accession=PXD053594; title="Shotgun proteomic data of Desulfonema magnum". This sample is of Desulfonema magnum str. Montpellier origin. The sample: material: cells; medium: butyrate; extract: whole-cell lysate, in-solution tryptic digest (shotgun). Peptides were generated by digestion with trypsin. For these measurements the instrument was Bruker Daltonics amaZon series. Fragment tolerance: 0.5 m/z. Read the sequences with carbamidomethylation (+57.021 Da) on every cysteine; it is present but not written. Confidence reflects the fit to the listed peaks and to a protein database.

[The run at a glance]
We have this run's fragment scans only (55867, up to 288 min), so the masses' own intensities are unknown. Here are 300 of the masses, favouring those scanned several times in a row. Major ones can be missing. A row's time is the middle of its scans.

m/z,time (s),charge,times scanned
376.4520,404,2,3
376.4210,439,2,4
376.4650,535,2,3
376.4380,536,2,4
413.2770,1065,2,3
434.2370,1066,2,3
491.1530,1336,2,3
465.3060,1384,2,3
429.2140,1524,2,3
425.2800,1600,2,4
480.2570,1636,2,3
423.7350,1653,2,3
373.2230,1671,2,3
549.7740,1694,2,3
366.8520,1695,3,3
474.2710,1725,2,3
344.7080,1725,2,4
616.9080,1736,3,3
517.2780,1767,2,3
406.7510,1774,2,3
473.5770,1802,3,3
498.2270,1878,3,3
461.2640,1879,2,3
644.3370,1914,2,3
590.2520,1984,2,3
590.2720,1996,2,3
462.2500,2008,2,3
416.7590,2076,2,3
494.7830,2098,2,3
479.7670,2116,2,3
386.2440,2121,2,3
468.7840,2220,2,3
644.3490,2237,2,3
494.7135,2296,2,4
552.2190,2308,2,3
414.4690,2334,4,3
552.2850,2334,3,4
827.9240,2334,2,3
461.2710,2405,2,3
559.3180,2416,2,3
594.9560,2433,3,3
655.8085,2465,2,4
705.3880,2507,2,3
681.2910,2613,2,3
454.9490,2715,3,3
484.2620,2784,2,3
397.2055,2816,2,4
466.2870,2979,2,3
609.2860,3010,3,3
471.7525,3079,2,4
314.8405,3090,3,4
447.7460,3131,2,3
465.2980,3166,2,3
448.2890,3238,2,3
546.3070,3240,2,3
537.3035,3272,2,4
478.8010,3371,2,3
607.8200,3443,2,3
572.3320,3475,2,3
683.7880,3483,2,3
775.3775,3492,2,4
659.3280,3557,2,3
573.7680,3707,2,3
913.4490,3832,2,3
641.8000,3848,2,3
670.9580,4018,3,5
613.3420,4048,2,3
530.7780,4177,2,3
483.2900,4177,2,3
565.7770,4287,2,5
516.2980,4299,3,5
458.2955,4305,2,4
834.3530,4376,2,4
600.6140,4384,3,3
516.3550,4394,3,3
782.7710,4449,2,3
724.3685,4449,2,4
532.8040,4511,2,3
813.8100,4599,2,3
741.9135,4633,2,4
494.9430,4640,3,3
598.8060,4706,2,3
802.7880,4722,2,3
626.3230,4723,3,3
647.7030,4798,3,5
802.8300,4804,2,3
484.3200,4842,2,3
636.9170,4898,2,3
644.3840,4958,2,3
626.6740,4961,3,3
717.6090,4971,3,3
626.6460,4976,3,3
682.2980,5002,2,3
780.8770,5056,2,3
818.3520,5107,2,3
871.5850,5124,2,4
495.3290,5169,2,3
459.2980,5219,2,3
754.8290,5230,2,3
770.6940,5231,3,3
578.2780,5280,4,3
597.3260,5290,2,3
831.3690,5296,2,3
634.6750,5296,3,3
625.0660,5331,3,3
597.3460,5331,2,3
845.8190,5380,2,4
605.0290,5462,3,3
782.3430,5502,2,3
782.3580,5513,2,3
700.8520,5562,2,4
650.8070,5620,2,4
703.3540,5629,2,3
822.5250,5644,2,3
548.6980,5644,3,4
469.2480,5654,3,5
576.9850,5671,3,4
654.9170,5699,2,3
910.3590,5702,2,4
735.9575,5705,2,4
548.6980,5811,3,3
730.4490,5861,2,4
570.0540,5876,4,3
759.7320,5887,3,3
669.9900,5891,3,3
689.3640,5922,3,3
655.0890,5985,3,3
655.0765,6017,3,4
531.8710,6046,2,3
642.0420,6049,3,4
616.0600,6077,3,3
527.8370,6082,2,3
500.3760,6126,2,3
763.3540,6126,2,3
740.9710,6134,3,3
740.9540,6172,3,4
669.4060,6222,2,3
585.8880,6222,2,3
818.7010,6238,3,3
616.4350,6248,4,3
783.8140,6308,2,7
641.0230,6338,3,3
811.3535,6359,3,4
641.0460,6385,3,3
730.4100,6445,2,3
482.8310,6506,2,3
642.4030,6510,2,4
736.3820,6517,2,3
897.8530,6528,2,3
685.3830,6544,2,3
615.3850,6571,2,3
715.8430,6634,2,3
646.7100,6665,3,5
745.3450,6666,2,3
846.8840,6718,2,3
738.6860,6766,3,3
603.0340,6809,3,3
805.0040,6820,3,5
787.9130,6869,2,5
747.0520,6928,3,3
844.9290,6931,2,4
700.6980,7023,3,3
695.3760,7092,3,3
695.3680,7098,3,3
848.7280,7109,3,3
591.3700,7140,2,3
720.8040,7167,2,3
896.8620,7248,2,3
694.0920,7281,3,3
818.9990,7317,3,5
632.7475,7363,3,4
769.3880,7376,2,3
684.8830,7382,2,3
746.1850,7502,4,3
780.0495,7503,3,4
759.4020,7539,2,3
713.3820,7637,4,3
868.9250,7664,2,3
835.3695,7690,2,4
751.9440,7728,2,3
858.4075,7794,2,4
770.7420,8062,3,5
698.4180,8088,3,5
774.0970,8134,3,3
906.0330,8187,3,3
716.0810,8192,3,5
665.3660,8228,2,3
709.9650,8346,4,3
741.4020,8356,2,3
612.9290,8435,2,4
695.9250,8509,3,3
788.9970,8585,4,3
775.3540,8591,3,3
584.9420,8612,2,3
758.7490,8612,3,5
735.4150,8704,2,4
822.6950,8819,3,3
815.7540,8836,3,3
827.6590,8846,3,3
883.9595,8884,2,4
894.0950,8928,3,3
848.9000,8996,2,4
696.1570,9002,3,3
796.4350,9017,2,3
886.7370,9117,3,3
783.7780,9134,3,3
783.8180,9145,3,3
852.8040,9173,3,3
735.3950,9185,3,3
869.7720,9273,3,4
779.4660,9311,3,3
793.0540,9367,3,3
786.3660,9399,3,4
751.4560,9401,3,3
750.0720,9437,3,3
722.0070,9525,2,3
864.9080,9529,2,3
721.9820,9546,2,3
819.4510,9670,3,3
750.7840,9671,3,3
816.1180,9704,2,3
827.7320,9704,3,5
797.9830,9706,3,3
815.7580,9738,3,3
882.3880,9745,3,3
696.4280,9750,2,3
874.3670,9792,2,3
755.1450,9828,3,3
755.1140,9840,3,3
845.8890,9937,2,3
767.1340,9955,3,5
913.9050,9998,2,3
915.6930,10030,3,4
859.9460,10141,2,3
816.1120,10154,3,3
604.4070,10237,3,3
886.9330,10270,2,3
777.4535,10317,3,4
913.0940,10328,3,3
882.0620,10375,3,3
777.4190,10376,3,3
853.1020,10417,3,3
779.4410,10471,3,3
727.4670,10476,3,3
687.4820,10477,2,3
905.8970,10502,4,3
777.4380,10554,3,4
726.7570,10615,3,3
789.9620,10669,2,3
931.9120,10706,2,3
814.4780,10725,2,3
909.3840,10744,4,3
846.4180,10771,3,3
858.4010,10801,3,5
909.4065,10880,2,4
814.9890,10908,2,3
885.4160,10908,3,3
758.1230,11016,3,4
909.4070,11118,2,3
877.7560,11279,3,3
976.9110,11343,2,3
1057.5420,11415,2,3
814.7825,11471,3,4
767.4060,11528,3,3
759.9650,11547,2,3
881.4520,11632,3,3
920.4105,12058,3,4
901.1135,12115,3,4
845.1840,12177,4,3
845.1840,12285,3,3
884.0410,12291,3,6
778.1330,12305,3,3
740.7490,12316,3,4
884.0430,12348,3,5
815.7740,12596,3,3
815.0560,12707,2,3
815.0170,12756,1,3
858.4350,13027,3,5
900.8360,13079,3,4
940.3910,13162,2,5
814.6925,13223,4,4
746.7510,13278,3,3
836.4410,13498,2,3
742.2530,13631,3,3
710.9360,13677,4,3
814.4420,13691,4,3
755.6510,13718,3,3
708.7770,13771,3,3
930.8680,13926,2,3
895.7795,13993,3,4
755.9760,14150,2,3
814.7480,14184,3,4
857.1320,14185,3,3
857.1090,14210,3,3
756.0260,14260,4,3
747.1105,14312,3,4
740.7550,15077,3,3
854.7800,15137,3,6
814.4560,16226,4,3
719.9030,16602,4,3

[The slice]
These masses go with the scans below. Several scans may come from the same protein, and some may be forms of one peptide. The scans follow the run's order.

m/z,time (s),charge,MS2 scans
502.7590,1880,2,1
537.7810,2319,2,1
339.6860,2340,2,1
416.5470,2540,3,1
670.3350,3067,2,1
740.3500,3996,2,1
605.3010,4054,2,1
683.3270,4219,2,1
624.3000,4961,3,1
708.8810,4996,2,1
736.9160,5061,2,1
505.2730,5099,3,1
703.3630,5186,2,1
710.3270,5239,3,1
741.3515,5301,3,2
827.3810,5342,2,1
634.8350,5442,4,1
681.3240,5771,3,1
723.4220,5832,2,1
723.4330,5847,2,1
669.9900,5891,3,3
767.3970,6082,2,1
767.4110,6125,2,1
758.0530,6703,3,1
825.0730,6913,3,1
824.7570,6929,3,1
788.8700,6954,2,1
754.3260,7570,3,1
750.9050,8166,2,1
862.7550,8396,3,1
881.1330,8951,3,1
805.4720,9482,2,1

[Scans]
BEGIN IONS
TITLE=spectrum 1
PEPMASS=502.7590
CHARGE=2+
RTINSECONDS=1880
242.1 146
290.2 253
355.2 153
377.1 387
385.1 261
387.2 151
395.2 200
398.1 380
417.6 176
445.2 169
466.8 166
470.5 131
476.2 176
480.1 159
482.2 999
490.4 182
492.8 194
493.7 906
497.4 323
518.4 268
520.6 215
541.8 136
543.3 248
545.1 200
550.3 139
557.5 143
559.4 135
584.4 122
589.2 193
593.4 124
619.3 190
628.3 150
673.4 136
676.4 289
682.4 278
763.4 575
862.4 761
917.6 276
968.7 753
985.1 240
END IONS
Top hit: AAVSGEISDR (confident, 99%)
Source protein: Sulfatase N-terminal domain-containing protein (dnm_038540, A0A975BLJ5)
Matched peaks:
| m/z | ion |
|---|---|
| 242.1 | b(3) |
| 290.2 | y(2) |
| 377.1 | y(3) |
| 490.4 | y(4) |
| 493.7 | parent-H2O++ |
| 619.3 | y(5) |
| 628.3 | b(7) |
| 676.4 | y(6) |
| 763.4 | y(7) |
| 862.4 | y(8) |

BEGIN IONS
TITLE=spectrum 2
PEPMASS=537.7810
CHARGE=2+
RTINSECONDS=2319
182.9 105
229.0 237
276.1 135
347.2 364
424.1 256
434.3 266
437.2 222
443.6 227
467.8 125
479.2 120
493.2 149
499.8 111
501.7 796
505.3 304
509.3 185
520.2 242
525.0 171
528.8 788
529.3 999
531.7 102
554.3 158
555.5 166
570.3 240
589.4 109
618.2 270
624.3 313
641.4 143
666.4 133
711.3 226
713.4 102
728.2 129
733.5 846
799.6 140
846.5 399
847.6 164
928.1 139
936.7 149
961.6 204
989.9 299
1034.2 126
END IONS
Top hit: IDINNASAEK (confident, 99%)
Source protein: Helix-hairpin-helix motif-containing protein (dnm_052490, A0A975BQ88)
Matched peaks:
| m/z | ion |
|---|---|
| 276.1 | y(2) |
| 347.2 | y(3) |
| 434.3 | y(4) |
| 505.3 | y(5) |
| 528.8 | parent-H2O++ |
| 570.3 | b(5) |
| 624.3 | b(6)-NH3 |
| 641.4 | b(6) |
| 733.5 | y(7) |
| 846.5 | y(8) |
| 847.6 | y(8) 13C |
| 961.6 | y(9) |

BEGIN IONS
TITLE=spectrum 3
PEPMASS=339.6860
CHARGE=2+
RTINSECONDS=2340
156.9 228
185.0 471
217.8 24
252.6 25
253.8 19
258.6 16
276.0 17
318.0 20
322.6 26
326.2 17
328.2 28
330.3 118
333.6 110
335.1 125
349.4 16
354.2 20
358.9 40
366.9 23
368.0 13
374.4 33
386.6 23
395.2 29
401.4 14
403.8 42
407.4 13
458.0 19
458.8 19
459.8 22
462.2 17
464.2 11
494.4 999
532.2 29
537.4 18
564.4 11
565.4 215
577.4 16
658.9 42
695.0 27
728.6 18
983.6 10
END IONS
Top hit: no reliable match

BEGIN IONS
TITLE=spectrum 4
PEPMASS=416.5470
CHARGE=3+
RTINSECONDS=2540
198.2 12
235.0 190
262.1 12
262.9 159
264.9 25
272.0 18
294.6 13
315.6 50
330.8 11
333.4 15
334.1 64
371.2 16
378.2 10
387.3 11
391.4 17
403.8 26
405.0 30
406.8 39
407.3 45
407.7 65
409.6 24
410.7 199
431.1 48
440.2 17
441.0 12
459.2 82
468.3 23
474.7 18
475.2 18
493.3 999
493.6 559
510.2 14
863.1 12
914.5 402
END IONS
Top hit: DFAGQVSRPDR (confident, 99%)
Source protein: enoyl-CoA hydratase (dnm_055620, A0A975BPW0)
Matched peaks:
| m/z | ion |
|---|---|
| 235.0 | a(2) |
| 262.9 | b(2) |
| 315.6 | y(5)++ |
| 334.1 | b(3) |
| 410.7 | parent-H2O+++ |
| 431.1 | b(8)++ |
| 493.3 | y(9)++ |
| 914.5 | y(8) |

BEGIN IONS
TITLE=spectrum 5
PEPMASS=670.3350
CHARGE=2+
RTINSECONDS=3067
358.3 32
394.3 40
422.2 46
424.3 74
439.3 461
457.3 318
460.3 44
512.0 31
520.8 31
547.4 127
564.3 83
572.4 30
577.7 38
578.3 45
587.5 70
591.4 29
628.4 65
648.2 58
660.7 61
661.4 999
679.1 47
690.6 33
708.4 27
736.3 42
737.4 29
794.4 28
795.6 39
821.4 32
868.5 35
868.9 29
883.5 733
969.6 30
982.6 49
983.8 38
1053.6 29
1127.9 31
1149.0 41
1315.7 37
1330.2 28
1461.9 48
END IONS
Top hit: ANTAVPQAYYNK (confident, 99%)
Source protein: Tryptophan synthase beta chain (trpB2, A0A975BJW1)
Matched peaks:
| m/z | ion |
|---|---|
| 358.3 | b(4) |
| 424.3 | y(3) |
| 439.3 | b(5)-H2O |
| 457.3 | b(5) |
| 587.5 | y(4) |
| 661.4 | parent-H2O++ |
| 883.5 | y(7) |
| 982.6 | y(8) |
| 1053.6 | y(9) |

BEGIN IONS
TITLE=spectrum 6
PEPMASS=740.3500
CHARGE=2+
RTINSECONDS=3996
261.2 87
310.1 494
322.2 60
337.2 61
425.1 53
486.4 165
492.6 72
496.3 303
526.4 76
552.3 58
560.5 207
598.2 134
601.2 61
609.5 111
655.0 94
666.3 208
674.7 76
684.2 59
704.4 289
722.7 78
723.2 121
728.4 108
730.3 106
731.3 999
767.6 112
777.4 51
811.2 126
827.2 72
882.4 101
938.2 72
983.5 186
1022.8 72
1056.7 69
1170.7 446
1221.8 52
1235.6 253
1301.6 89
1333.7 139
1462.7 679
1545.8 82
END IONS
Top hit: IMDHTAWEADYK (confident, 99%)
Source protein: DUF4198 (dnm_028700, A0A975GMF4)
Matched peaks:
| m/z | ion |
|---|---|
| 310.1 | y(2) |
| 425.1 | y(3) |
| 496.3 | y(4) |
| 598.2 | b(5) |
| 609.5 | y(10)-H2O++ |
| 674.7 | y(11)-H2O++ |
| 684.2 | y(11)++ |
| 731.3 | parent-H2O++ |
| 811.2 | y(6) |
| 882.4 | y(7) |
| 983.5 | y(8) |
| 1170.7 | b(10) |
| 1235.6 | y(10) |
| 1333.7 | b(11) |

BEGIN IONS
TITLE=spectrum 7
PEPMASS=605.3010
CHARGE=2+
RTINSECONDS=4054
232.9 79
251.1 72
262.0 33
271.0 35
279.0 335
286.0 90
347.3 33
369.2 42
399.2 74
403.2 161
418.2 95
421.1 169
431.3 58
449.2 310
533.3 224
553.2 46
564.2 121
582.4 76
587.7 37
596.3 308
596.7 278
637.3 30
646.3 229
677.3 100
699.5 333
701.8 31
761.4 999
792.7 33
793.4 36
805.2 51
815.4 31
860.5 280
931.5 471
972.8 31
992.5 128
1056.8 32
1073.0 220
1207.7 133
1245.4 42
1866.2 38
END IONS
Top hit: YDAVDLDAEAK (confident, 99%)
Source protein: Quinone interacting membrane bound oxidoreductase, subunit A (qmoA, A0A975BUM0)
Matched peaks:
| m/z | ion |
|---|---|
| 251.1 | a(2) |
| 262.0 | b(2)-NH3 |
| 279.0 | b(2) |
| 347.3 | y(3) |
| 418.2 | y(4) |
| 421.1 | a(4) |
| 431.3 | b(4)-H2O |
| 449.2 | b(4) |
| 533.3 | y(5) |
| 564.2 | b(5) |
| 596.3 | parent-H2O++ |
| 646.3 | y(6) |
| 677.3 | b(6) |
| 761.4 | y(7) |
| 860.5 | y(8) |
| 931.5 | y(9) |
| 992.5 | b(9) |

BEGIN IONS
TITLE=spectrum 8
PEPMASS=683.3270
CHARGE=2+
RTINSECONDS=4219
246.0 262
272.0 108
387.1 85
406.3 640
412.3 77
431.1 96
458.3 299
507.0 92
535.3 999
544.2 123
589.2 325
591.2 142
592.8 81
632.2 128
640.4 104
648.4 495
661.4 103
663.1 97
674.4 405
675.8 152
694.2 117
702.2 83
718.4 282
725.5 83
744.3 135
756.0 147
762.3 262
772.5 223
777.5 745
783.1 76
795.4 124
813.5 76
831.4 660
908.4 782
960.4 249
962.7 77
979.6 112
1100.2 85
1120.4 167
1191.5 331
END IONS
Top hit: LADSAMEIECAR (confident, 99%)
Source protein: Cyclohexane-1-carbonyl-CoA dehydrogenase (acdA3, A0A975BLG8)
Matched peaks:
| m/z | ion |
|---|---|
| 387.1 | b(4) |
| 406.3 | y(3) |
| 458.3 | b(5) |
| 535.3 | y(4) |
| 589.2 | b(6) |
| 591.2 | y(10)++ |
| 648.4 | y(5) |
| 674.4 | parent-H2O++ |
| 718.4 | b(7) |
| 777.5 | y(6) |
| 813.5 | b(8)-H2O |
| 831.4 | b(8) |
| 908.4 | y(7) |
| 960.4 | b(9) |
| 979.6 | y(8) |
| 1120.4 | b(10) |
| 1191.5 | b(11) |

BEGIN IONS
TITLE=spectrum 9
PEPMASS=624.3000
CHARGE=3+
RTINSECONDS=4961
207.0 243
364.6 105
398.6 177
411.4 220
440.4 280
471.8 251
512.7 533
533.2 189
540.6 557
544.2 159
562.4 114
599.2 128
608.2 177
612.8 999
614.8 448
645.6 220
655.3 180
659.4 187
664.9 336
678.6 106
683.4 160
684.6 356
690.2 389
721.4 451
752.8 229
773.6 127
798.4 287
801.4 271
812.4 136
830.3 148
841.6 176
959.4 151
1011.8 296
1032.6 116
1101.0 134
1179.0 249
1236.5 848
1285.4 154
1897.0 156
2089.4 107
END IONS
Top hit: unassigned

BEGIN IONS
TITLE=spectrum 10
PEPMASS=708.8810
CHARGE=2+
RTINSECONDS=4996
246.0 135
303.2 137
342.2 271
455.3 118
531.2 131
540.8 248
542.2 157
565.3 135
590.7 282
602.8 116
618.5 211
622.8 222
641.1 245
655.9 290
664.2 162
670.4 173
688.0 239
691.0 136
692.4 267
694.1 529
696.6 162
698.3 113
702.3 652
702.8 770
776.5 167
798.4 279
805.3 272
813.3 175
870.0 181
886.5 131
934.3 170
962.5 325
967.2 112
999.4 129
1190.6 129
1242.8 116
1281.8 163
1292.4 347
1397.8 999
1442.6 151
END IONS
Top hit: LLDIGEGTSEVQR (confident, 99%)
Source protein: Cyclohexane-1-carbonyl-CoA dehydrogenase (acdA3, A0A975BLG8)
Matched peaks:
| m/z | ion |
|---|---|
| 303.2 | y(2) |
| 342.2 | b(3) |
| 455.3 | b(4) |
| 531.2 | y(4) |
| 618.5 | y(5) |
| 670.4 | a(7) |
| 698.3 | b(7) |
| 776.5 | y(7) |
| 886.5 | b(9) |
| 962.5 | y(9) |
| 1190.6 | y(11) |
| 1242.8 | b(12) |

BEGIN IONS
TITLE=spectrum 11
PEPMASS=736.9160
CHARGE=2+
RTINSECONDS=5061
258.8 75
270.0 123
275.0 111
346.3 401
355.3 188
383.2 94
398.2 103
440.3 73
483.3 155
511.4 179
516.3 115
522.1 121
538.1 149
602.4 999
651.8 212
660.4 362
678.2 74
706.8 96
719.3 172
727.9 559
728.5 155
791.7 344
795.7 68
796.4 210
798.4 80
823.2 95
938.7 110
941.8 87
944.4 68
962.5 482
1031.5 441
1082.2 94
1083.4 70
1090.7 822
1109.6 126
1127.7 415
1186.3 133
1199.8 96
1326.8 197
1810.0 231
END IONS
Top hit: IGVIGAGNMGSGIAQK (confident, 99%)
Source protein: enoyl-CoA hydratase (dnm_055620, A0A975BPW0)
Matched peaks:
| m/z | ion |
|---|---|
| 270.0 | b(3) |
| 275.0 | y(2) |
| 346.3 | y(3) |
| 355.3 | a(4) |
| 383.2 | b(4) |
| 440.3 | b(5) |
| 483.3 | a(6) |
| 511.4 | b(6) |
| 516.3 | y(5) |
| 602.4 | y(13)++ |
| 651.8 | y(14)++ |
| 660.4 | y(7) |
| 727.9 | parent-H2O++ |
| 791.7 | y(8) |
| 795.7 | b(9)-H2O |
| 796.4 | b(9)-NH3 |
| 944.4 | y(10)-H2O |
| 962.5 | y(10) |
| 1090.7 | y(12) |
| 1109.6 | b(13)-H2O |
| 1127.7 | b(13) |
| 1326.8 | b(15) |

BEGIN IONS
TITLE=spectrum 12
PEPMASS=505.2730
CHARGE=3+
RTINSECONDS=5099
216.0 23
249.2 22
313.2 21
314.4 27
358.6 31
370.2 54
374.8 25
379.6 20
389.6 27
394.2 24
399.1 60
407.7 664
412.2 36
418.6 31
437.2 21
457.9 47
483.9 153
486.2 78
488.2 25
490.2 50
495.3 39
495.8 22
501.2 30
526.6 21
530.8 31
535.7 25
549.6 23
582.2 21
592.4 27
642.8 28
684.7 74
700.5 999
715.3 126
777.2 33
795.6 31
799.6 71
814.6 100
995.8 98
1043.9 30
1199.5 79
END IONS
Top hit: SKVPGMDVPDEVIK (confident, 99%)
Source protein: Methylenetetrahydrofolate reductase (dnm_036670, A0A975BLZ9)
Matched peaks:
| m/z | ion |
|---|---|
| 216.0 | b(2) |
| 407.7 | b(8)++ |
| 412.2 | b(4) |
| 457.9 | y(8)++ |
| 488.2 | y(4) |
| 582.2 | b(6)-H2O |
| 700.5 | y(6) |
| 715.3 | b(7) |
| 799.6 | y(7) |
| 814.6 | b(8) |
| 1199.5 | y(11) |

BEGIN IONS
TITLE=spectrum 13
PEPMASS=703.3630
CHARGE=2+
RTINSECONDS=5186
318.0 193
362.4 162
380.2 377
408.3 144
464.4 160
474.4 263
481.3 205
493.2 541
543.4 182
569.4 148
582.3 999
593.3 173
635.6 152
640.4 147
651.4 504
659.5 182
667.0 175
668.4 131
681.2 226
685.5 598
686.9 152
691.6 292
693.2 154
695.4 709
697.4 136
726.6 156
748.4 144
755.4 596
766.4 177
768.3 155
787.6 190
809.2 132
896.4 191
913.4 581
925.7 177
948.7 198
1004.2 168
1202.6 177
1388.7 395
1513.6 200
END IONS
Top hit: LEHIFDGIYNGK (confident, 99%)
Source protein: Pyridoxal-phosphate dependent enzyme domain-containing protein (dnm_022990, A0A975GMX3)
Matched peaks:
| m/z | ion |
|---|---|
| 380.2 | b(3) |
| 481.3 | y(4) |
| 493.2 | b(4) |
| 582.3 | y(10)++ |
| 640.4 | b(5) |
| 651.4 | y(6) |
| 748.4 | y(7)-H2O |
| 755.4 | b(6) |
| 766.4 | y(7) |
| 896.4 | y(8)-NH3 |
| 913.4 | y(8) |
| 1202.6 | b(10) |

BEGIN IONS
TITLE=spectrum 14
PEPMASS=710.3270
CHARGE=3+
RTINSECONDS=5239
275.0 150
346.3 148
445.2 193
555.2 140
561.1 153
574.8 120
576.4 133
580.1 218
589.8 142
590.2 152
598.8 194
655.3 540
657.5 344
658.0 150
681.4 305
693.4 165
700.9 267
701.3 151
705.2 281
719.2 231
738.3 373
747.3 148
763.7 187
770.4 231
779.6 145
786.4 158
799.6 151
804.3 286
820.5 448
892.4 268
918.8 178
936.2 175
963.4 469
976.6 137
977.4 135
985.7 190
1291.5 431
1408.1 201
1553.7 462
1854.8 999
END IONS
Top hit: GTNPGYKEEYGLDEMVAAGK (confident, 99%)
Source protein: Pyridoxal-phosphate dependent enzyme domain-containing protein (dnm_022990, A0A975GMX3)
Matched peaks:
| m/z | ion |
|---|---|
| 275.0 | y(3) |
| 346.3 | y(4) |
| 445.2 | y(5) |
| 576.4 | y(6) |
| 589.8 | b(11)-H2O++ |
| 590.2 | b(6) |
| 598.8 | b(11)++ |
| 655.3 | b(12)++ |
| 657.5 | y(18)+++ |
| 701.3 | b(7)-NH3 |
| 705.2 | y(7) |
| 770.4 | y(14)++ |
| 820.5 | y(8) |
| 892.4 | b(16)++ |
| 918.8 | b(17)-H2O++ |
| 963.4 | b(18)++ |
| 1291.5 | b(12)-H2O |
| 1553.7 | b(14) |
| 1854.8 | b(17) |

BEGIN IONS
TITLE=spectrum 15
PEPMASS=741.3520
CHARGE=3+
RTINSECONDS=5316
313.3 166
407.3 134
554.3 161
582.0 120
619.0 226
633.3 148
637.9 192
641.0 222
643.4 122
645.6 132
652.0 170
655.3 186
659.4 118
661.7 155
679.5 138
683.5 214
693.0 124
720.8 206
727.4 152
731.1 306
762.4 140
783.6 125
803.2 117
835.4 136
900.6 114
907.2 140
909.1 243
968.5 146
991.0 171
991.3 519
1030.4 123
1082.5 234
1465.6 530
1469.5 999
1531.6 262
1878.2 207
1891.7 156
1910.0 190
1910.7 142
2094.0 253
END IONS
Top hit: KIAPNADEWDNNHYFPYK (fairly confident, 90%)
Source protein: Acyl-CoA dehydrogenase (acdA1, A0A975GL43)
Matched peaks:
| m/z | ion |
|---|---|
| 313.3 | b(3) |
| 407.3 | y(3) |
| 554.3 | y(4) |
| 619.0 | b(11)-H2O++ |
| 655.3 | y(16)-H2O+++ or y(16)-NH3+++ |
| 683.5 | y(10)-H2O++ |
| 907.2 | y(14)++ |
| 968.5 | y(7) |
| 991.3 | y(16)++ |
| 1082.5 | y(8) |
| 1910.0 | y(15) |
| 2094.0 | y(17) |

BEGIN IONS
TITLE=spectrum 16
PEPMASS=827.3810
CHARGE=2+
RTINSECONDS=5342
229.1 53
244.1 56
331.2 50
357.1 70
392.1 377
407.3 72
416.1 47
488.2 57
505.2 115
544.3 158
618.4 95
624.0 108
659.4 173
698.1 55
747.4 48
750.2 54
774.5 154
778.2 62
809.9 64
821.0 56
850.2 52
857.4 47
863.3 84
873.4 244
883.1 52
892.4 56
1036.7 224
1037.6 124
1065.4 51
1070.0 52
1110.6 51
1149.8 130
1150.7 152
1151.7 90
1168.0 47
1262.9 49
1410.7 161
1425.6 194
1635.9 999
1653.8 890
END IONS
Top hit: NNYIIYVDDHYPK (confident, 99%)
Source protein: Pyridoxal-phosphate dependent enzyme domain-containing protein (dnm_022990, A0A975GMX3)
Matched peaks:
| m/z | ion |
|---|---|
| 229.1 | b(2) |
| 244.1 | y(2) |
| 392.1 | b(3) |
| 407.3 | y(3) |
| 488.2 | b(4)-NH3 |
| 505.2 | b(4) |
| 544.3 | y(4) |
| 618.4 | b(5) |
| 659.4 | y(5) |
| 774.5 | y(6) |
| 863.3 | b(7)-NH3 |
| 873.4 | y(7) |
| 1036.7 | y(8) |
| 1037.6 | y(8) 13C |
| 1110.6 | b(9) |
| 1262.9 | y(10) |
| 1410.7 | b(11) |
| 1425.6 | y(11) |

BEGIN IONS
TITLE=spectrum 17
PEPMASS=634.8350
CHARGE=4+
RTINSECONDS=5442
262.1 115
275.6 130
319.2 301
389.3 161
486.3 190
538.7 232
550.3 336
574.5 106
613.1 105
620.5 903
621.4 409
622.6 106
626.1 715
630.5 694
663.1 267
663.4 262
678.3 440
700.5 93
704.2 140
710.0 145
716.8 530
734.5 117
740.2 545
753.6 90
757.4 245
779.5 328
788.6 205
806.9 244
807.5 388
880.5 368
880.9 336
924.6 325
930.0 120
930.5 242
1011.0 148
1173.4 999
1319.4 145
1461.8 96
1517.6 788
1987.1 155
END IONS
Top hit: ILRPSDNKEPESFVFVQCAGSR (fairly confident, 90%)
Source protein: Quinone interacting membrane bound oxidoreductase, subunit A (qmoA, A0A975BUM0)
Matched peaks:
| m/z | ion |
|---|---|
| 262.1 | y(2) |
| 275.6 | y(5)++ |
| 319.2 | y(3) |
| 389.3 | y(7)++ |
| 538.7 | b(14)+++ |
| 550.3 | y(5) |
| 613.1 | y(16)-H2O+++ |
| 620.5 | b(16)+++ or y(11)-H2O++ |
| 630.5 | parent-H2O++++ |
| 663.1 | b(17)+++ |
| 678.3 | y(6) |
| 716.8 | b(18)+++ |
| 740.2 | b(19)+++ |
| 757.4 | b(13)++ |
| 779.5 | b(7)-NH3 |
| 806.9 | y(14)++ or b(14)++ |
| 880.5 | b(15)++ |
| 924.6 | b(8) or y(8) |
| 930.5 | b(16)++ |
| 1987.1 | b(17) |

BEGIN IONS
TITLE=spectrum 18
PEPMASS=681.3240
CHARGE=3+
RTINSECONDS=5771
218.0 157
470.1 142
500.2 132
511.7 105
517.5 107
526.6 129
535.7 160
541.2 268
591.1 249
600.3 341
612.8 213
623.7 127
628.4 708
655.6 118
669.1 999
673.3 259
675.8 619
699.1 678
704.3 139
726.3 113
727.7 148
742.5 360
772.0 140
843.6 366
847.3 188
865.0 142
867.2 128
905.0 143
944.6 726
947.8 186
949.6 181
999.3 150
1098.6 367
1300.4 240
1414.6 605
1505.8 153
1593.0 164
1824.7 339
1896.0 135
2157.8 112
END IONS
Top hit: EAHAMGMVDGVTTNPSLIAK (fairly confident, 90%)
Source protein: Probable transaldolase (tal, A0A975BLU4)
Matched peaks:
| m/z | ion |
|---|---|
| 218.0 | y(2) |
| 500.2 | b(10)++ |
| 600.3 | b(12)++ |
| 628.4 | y(6) |
| 675.8 | parent-H2O+++ |
| 699.1 | b(14)-H2O++ |
| 742.5 | y(7) |
| 843.6 | y(8) |
| 847.3 | b(17)-H2O++ |
| 944.6 | y(9) |
| 999.3 | b(10) |
| 1098.6 | b(11) |
| 1300.4 | b(13) |
| 1414.6 | b(14) |
| 1824.7 | b(18) |
| 1896.0 | b(19) |

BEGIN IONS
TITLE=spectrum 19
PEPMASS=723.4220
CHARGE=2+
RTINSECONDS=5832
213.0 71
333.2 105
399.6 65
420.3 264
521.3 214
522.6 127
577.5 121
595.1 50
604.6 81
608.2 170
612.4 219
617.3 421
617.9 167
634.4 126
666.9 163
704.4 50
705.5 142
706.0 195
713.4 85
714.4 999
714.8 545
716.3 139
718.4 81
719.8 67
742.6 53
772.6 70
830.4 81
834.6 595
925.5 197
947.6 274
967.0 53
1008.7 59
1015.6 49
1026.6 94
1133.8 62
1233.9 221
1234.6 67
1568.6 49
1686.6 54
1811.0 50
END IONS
Top hit: IVTGQIEAITSSVK (confident, 99%)
Source protein: Helix-hairpin-helix motif-containing protein (dnm_052490, A0A975BQ88)
Matched peaks:
| m/z | ion |
|---|---|
| 213.0 | b(2) |
| 333.2 | y(3) |
| 420.3 | y(4) |
| 521.3 | y(5) |
| 612.4 | b(6) |
| 617.3 | y(12)++ |
| 634.4 | y(6) |
| 666.9 | y(13)++ |
| 705.5 | y(7) |
| 714.4 | parent-H2O++ |
| 834.6 | y(8) |
| 925.5 | b(9) |
| 947.6 | y(9) |
| 1008.7 | b(10)-H2O |
| 1026.6 | b(10) |

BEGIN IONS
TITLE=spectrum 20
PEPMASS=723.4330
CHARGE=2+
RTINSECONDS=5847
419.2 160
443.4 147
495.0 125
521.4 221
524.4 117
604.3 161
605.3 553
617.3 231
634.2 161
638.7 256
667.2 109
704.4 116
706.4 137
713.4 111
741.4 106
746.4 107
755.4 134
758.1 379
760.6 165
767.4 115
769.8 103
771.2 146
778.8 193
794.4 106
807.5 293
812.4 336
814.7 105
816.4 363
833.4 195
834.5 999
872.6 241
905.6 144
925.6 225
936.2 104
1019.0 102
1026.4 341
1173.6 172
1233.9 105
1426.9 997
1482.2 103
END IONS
Same precursor as scan 19 and at about the same time. Shared peaks include scan 19's b(9), b(10), y(5), y(6), y(8) and y(13)++.
Top hit: IVTGQIEAITSSVK (confident, 99%)
Source protein: Helix-hairpin-helix motif-containing protein (dnm_052490, A0A975BQ88)
Matched peaks:
| m/z | ion |
|---|---|
| 521.4 | y(5) |
| 617.3 | y(6)-NH3 or y(12)++ |
| 634.2 | y(6) |
| 667.2 | y(13)++ |
| 741.4 | b(7) |
| 794.4 | b(8)-H2O |
| 812.4 | b(8) |
| 834.5 | y(8) |
| 925.6 | b(9) |
| 1026.4 | b(10) |
| 1233.9 | y(12) |

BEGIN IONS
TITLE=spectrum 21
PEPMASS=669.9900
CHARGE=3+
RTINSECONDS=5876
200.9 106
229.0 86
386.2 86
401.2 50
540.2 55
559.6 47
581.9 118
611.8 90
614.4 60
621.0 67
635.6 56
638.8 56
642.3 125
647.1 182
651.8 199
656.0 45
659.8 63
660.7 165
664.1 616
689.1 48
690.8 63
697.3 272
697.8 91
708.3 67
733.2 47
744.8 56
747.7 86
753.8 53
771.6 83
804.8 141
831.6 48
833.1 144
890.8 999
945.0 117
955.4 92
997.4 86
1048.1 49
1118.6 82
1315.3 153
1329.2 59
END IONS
Top hit: VEDGNTVMDFEPEELKR (confident, 99%)
Source protein: Elongation factor G (fusA2, A0A975GQC8)
Matched peaks:
| m/z | ion |
|---|---|
| 229.0 | b(2) |
| 386.2 | y(6)++ |
| 401.2 | b(4) |
| 581.9 | y(9)++ |
| 647.1 | y(10)++ |
| 664.1 | parent-H2O+++ |
| 697.3 | b(7)-H2O or y(11)++ |
| 747.7 | y(12)++ |
| 771.6 | y(6) |
| 804.8 | y(13)++ |
| 833.1 | y(14)++ |
| 890.8 | y(15)++ |
| 955.4 | y(16)++ |

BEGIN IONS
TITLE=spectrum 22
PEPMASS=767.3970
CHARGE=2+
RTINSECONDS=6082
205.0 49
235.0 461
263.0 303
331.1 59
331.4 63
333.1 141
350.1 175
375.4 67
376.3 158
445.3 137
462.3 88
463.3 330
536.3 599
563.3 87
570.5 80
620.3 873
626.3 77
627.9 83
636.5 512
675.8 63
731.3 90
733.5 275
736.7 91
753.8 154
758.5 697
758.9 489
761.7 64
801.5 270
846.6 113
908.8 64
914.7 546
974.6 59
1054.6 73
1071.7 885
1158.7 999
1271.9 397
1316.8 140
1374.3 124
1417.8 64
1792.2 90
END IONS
Top hit: YVISPQIIGTEDAK (confident, 99%)
Source protein: Quinone interacting membrane bound oxidoreductase, subunit A (qmoA, A0A975BUM0)
Matched peaks:
| m/z | ion |
|---|---|
| 376.3 | b(3) |
| 445.3 | y(4)-NH3 or b(4)-H2O |
| 462.3 | y(4) |
| 463.3 | b(4) |
| 536.3 | y(10)++ |
| 563.3 | y(5) |
| 620.3 | y(6) |
| 636.5 | y(12)++ |
| 733.5 | y(7) |
| 758.5 | parent-H2O++ |
| 801.5 | b(7) |
| 846.6 | y(8) |
| 914.7 | b(8) |
| 974.6 | y(9) |
| 1071.7 | y(10) |
| 1158.7 | y(11) |
| 1271.9 | y(12) |
| 1316.8 | b(12) |

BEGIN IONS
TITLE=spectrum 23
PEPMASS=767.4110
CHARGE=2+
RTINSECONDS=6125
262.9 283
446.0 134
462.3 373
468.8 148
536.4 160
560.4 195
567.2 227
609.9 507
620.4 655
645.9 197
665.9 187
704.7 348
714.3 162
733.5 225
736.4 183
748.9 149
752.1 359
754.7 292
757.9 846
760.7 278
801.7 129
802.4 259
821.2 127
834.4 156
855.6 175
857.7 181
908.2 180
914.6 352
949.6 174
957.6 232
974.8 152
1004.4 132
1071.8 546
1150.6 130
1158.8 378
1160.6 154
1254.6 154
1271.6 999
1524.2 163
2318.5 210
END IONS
The same precursor as scan 22. Shared peaks include that scan's y(4), y(6), y(7), y(9), y(10), y(10)++, y(11) and y(12).
Top hit: YVISPQIIGTEDAK (confident, 99%)
Source protein: Quinone interacting membrane bound oxidoreductase, subunit A (qmoA, A0A975BUM0)
Matched peaks:
| m/z | ion |
|---|---|
| 462.3 | y(4) |
| 536.4 | y(10)++ |
| 560.4 | b(5) |
| 620.4 | y(6) |
| 733.5 | y(7) |
| 801.7 | b(7) |
| 914.6 | b(8) |
| 957.6 | y(9)-NH3 |
| 974.8 | y(9) |
| 1071.8 | y(10) |
| 1158.8 | y(11) |
| 1254.6 | y(12)-NH3 |
| 1271.6 | y(12) |

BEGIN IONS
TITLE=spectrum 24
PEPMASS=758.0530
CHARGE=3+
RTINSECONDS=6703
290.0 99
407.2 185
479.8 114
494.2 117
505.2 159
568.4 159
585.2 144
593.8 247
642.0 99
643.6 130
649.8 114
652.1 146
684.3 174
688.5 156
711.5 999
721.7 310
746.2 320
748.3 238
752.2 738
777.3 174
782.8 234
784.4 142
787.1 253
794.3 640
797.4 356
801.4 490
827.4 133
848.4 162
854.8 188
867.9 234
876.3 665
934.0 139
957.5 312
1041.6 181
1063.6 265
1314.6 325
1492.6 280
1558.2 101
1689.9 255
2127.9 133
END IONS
Top hit: KINAGVDFIQTQCIYNMEK (confident, 99%)
Source protein: Methylenetetrahydrofolate reductase (dnm_036670, A0A975BLZ9)
Matched peaks:
| m/z | ion |
|---|---|
| 407.2 | y(3) |
| 479.8 | b(9)++ |
| 593.8 | y(9)++ |
| 684.3 | y(5) |
| 752.2 | parent-H2O+++ |
| 797.4 | y(6) |
| 827.4 | b(8)-H2O |
| 867.9 | b(15)-NH3++ or b(15)-H2O++ |
| 876.3 | b(15)++ |
| 957.5 | y(7) |
| 1063.6 | b(18)++ or y(18)-H2O++ |
| 1314.6 | y(10) |
| 1689.9 | y(13) |

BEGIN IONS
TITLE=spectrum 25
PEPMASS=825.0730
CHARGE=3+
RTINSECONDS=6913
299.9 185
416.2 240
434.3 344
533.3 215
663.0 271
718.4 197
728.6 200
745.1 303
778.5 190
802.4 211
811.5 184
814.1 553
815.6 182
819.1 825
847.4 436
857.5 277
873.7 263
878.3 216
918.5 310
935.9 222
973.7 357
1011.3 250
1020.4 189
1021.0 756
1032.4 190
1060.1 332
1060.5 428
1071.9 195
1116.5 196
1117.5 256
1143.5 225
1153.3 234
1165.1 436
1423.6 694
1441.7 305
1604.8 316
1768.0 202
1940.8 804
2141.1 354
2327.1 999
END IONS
Top hit: VAEVEEAEN[Deamidated]GNVTVIAENAVTGEK (doubtful, 25%); alternatively VAEVEEAENGN[Deamidated]VTVIAENAVTGEK (doubtful, 10%)
Source protein: Quinone interacting membrane bound oxidoreductase, subunit A (qmoA, A0A975BUM0), if the peptide is right
Matched peaks under the best match:
| m/z | ion |
|---|---|
| 416.2 | y(4)-H2O |
| 434.3 | y(4) |
| 533.3 | y(5) |
| 718.4 | y(7) |
| 728.6 | b(7) |
| 778.5 | b(15)++ |
| 814.1 | b(16)++ |
| 819.1 | parent-H2O+++ |
| 847.4 | y(8) |
| 857.5 | b(8) |
| 873.7 | y(17)++ |
| 878.3 | b(17)++ |
| 918.5 | y(9) |
| 935.9 | b(18)++ |
| 973.7 | y(19)++ |
| 1020.4 | b(20)++ |
| 1143.5 | b(11) |
| 1940.8 | b(19) |
| 2141.1 | b(21) |
| 2327.1 | b(23) |

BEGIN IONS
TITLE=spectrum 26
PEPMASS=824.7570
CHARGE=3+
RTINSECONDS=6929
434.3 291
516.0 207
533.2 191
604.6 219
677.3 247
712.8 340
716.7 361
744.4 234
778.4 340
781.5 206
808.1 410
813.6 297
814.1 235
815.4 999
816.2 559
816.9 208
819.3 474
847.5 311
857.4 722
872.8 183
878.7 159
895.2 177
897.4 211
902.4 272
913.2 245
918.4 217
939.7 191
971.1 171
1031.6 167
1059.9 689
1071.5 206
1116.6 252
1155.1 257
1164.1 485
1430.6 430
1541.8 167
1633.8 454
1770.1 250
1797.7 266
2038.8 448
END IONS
Top hit: VAEVEEAENGNVTVIAENAVTGEK (fairly confident, 90%)
Source protein: Quinone interacting membrane bound oxidoreductase, subunit A (qmoA, A0A975BUM0)
Matched peaks:
| m/z | ion |
|---|---|
| 434.3 | y(4) |
| 533.2 | y(5) |
| 604.6 | y(6) |
| 778.4 | b(15)++ |
| 808.1 | y(16)++ |
| 813.6 | b(16)++ |
| 847.5 | y(8) |
| 857.4 | b(8) |
| 872.8 | y(17)++ |
| 918.4 | y(9) |
| 1031.6 | y(10) |
| 2038.8 | b(20) |

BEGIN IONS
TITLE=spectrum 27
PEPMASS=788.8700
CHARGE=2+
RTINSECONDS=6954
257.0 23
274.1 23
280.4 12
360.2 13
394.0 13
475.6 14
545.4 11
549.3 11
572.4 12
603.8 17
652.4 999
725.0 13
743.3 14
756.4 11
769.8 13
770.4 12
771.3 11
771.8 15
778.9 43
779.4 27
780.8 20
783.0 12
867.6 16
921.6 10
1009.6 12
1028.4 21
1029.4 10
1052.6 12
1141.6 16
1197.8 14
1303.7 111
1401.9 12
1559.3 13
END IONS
Top hit: LCPPTCGLEINFR (fairly confident, 90%)
Source protein: Quinone interacting membrane bound oxidoreductase, subunit A (qmoA, A0A975BUM0)
Matched peaks:
| m/z | ion |
|---|---|
| 257.0 | b(2)-NH3 |
| 274.1 | b(2) |
| 652.4 | y(11)++ |
| 1028.4 | b(9) |
| 1029.4 | b(9) 13C |
| 1141.6 | b(10) |
| 1303.7 | y(11) |

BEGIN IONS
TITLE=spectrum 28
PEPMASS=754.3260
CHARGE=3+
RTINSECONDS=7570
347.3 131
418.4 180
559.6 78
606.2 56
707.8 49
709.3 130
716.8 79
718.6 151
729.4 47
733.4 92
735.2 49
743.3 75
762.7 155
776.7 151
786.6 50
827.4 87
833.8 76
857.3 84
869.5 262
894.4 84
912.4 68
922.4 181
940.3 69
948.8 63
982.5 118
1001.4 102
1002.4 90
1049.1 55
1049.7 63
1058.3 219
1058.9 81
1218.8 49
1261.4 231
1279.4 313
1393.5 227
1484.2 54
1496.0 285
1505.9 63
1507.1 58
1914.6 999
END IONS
Top hit: DENHLPYCSYICCMASLK (fairly confident, 90%)
Source protein: Quinone interacting membrane bound oxidoreductase, subunit A (qmoA, A0A975BUM0)
Matched peaks:
| m/z | ion |
|---|---|
| 347.3 | y(3) |
| 418.4 | y(4) |
| 709.3 | y(6) |
| 776.7 | b(12)++ |
| 857.3 | b(13)++ |
| 869.5 | y(7) or b(7) |
| 922.4 | b(14)++ |
| 948.8 | b(15)-H2O++ |
| 982.5 | y(8) |
| 1001.4 | b(16)++ or a(8) |
| 1049.1 | b(17)-H2O++ |
| 1058.3 | b(17)++ |
| 1279.4 | b(10) |
| 1914.6 | b(15) |

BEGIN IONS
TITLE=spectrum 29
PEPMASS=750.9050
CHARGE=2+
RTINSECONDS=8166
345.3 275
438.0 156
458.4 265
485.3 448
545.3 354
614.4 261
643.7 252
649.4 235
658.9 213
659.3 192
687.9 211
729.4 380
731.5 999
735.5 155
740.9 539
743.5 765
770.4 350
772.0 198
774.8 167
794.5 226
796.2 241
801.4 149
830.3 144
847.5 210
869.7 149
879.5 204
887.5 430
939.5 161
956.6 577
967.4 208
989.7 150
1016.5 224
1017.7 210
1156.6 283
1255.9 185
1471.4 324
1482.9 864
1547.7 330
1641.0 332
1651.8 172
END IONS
Top hit: AISNVEGVWSLVAR (confident, 99%)
Source protein: Phospholipase domain-containing protein (dnm_021300, A0A975GLT6)
Matched peaks:
| m/z | ion |
|---|---|
| 345.3 | y(3) |
| 458.4 | y(4) |
| 485.3 | b(5) |
| 545.3 | y(5) |
| 614.4 | b(6) |
| 658.9 | y(12)++ |
| 731.5 | y(6) |
| 770.4 | b(8) |
| 887.5 | y(8) |
| 939.5 | b(9)-NH3 |
| 956.6 | b(9) |
| 1016.5 | y(9) |
| 1156.6 | b(11) |
| 1255.9 | b(12) |

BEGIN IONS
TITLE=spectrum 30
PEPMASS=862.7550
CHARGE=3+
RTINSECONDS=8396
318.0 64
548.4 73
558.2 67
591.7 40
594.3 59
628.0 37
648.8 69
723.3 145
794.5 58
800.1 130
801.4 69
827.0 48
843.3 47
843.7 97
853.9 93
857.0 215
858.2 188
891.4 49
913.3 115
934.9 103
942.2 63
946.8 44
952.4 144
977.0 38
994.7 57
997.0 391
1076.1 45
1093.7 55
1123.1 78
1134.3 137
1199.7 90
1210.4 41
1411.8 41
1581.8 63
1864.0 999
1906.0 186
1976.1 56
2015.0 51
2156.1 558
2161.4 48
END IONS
Top hit: STELYEPDAWVNPERDDPLVLK (fairly confident, 85%)
Source protein: Pyridoxal-phosphate dependent enzyme domain-containing protein (dnm_022990, A0A975GMX3)
Matched peaks:
| m/z | ion |
|---|---|
| 594.3 | b(5) |
| 648.8 | y(11)++ |
| 723.3 | b(6) |
| 800.1 | y(20)+++ |
| 857.0 | parent-H2O+++ |
| 997.0 | y(17)++ |
| 1199.7 | y(20)++ |
| 1864.0 | y(16) |
| 1976.1 | y(17)-NH3 |
| 2156.1 | y(18) |

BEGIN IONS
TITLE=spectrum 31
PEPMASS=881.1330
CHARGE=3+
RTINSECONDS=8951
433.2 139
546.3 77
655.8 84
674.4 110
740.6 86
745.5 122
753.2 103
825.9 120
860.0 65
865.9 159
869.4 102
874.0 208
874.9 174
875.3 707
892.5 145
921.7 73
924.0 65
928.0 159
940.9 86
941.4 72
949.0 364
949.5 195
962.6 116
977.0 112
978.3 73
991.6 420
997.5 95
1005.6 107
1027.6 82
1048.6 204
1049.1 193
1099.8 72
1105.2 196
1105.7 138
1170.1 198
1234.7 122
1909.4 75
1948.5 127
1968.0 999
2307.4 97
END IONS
Top hit: ILINRPEAMNALNEAVFAQLEER (fairly confident, 90%)
Source protein: enoyl-CoA hydratase (dnm_055620, A0A975BPW0)
Matched peaks:
| m/z | ion |
|---|---|
| 433.2 | y(3) |
| 546.3 | y(4) |
| 674.4 | y(5) |
| 745.5 | y(6) or y(13)++ |
| 825.9 | b(15)++ |
| 892.5 | y(7) |
| 949.0 | b(17)++ |
| 991.6 | y(8) |
| 1048.6 | b(19)++ |
| 1105.2 | b(20)++ |
| 1170.1 | b(21)++ |
| 1968.0 | b(18) |

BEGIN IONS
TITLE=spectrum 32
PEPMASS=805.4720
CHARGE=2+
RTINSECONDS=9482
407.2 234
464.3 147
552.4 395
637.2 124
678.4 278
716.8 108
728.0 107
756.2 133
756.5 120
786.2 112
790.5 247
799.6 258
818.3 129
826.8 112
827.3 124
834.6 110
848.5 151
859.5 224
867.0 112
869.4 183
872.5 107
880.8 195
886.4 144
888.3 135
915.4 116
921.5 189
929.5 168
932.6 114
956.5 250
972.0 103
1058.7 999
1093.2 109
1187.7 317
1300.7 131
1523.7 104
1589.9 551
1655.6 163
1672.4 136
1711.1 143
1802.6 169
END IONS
Top hit: VPLLEPLGITLGPYK (confident, 99%)
Source protein: Hydantoinase/oxoprolinase (dnm_078060, A0A975BUT3)
Matched peaks:
| m/z | ion |
|---|---|
| 407.2 | y(3) |
| 464.3 | y(4) |
| 552.4 | b(5) |
| 678.4 | y(6) |
| 756.2 | y(14)++ |
| 848.5 | y(8) |
| 932.6 | b(9) |
| 1058.7 | y(10) |
| 1187.7 | y(11) |
| 1300.7 | y(12) |

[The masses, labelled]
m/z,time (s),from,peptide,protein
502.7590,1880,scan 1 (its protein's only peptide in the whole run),AAVSGEISDR,Sulfatase N-terminal domain-containing protein (A0A975BLJ5) (rests on one peptide)
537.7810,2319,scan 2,IDINNASAEK,Helix-hairpin-helix motif-containing protein (A0A975BQ88)
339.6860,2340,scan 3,no label,-
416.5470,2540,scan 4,DFAGQVSRPDR,enoyl-CoA hydratase (A0A975BPW0)
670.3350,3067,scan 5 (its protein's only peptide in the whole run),ANTAVPQAYYNK,trpB2 (rests on one peptide)
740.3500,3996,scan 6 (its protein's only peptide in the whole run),IMDHTAWEADYK,DUF4198 (A0A975GMF4) (rests on one peptide)
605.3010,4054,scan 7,YDAVDLDAEAK,qmoA
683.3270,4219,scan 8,LADSAMEIECAR,acdA3
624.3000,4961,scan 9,no label,-
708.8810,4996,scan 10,LLDIGEGTSEVQR,acdA3
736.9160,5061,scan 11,IGVIGAGNMGSGIAQK,enoyl-CoA hydratase (A0A975BPW0)
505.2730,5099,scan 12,SKVPGMDVPDEVIK,Methylenetetrahydrofolate reductase (A0A975BLZ9)
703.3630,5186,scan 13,LEHIFDGIYNGK,Pyridoxal-phosphate dependent enzyme domain-containing protein (A0A975GMX3)
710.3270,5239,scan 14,GTNPGYKEEYGLDEMVAAGK,Pyridoxal-phosphate dependent enzyme domain-containing protein (A0A975GMX3)
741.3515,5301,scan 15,KIAPNADEWDNNHYFPYK,acdA1
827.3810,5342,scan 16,NNYIIYVDDHYPK,Pyridoxal-phosphate dependent enzyme domain-containing protein (A0A975GMX3)
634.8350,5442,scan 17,ILRPSDNKEPESFVFVQCAGSR,qmoA
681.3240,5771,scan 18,EAHAMGMVDGVTTNPSLIAK,tal
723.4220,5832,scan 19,IVTGQIEAITSSVK,Helix-hairpin-helix motif-containing protein (A0A975BQ88)
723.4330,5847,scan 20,IVTGQIEAITSSVK,Helix-hairpin-helix motif-containing protein (A0A975BQ88)
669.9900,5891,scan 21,VEDGNTVMDFEPEELKR,fusA2
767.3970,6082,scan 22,YVISPQIIGTEDAK,qmoA
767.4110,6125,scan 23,YVISPQIIGTEDAK,qmoA
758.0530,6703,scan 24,KINAGVDFIQTQCIYNMEK,Methylenetetrahydrofolate reductase (A0A975BLZ9)
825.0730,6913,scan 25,VAEVEEAEN[Deamidated]GNVTVIAENAVTGEK (only a guess),"qmoA, if the peptide is right"
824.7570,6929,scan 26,VAEVEEAENGNVTVIAENAVTGEK,qmoA
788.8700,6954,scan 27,LCPPTCGLEINFR,qmoA
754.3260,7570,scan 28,DENHLPYCSYICCMASLK,qmoA
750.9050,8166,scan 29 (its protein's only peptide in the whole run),AISNVEGVWSLVAR,Phospholipase domain-containing protein (A0A975GLT6) (rests on one peptide)
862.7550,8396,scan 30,STELYEPDAWVNPERDDPLVLK,Pyridoxal-phosphate dependent enzyme domain-containing protein (A0A975GMX3)
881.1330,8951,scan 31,ILINRPEAMNALNEAVFAQLEER,enoyl-CoA hydratase (A0A975BPW0)
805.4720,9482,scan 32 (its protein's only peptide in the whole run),VPLLEPLGITLGPYK,Hydantoinase/oxoprolinase (A0A975BUT3) (rests on one peptide)

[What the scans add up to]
- Scans 2, 19 and 20: 2 peptides of Helix-hairpin-helix motif-containing protein (dnm_052490, A0A975BQ88). These scans cover residues 154-163 and 212-225 of its 280 residues.
- Scans 4, 11 and 31: 3 peptides of enoyl-CoA hydratase (dnm_055620, A0A975BPW0). These scans cover residues 7-22, 126-136 and 384-406 of its 679 residues.
- Scans 7, 17, 22, 23, 26, 27 and 28: 6 peptides of Quinone interacting membrane bound oxidoreductase, subunit A (qmoA, A0A975BUM0). These scans cover residues 54-66, 147-160, 168-178, 232-271 and 319-342 of its 418 residues. Scan 25 may belong here too.
- Scans 8 and 10: 2 peptides of Cyclohexane-1-carbonyl-CoA dehydrogenase (acdA3, A0A975BLG8). These scans cover residues 288-299 and 361-373 of its 382 residues.
- Scans 12 and 24: 2 peptides of Methylenetetrahydrofolate reductase (dnm_036670, A0A975BLZ9). These scans cover residues 179-197 and 234-247 of its 308 residues.
- Scans 13, 14, 16 and 30: 4 peptides of Pyridoxal-phosphate dependent enzyme domain-containing protein (dnm_022990, A0A975GMX3). These scans cover residues 18-37, 43-54, 180-192 and 401-422 of its 428 residues.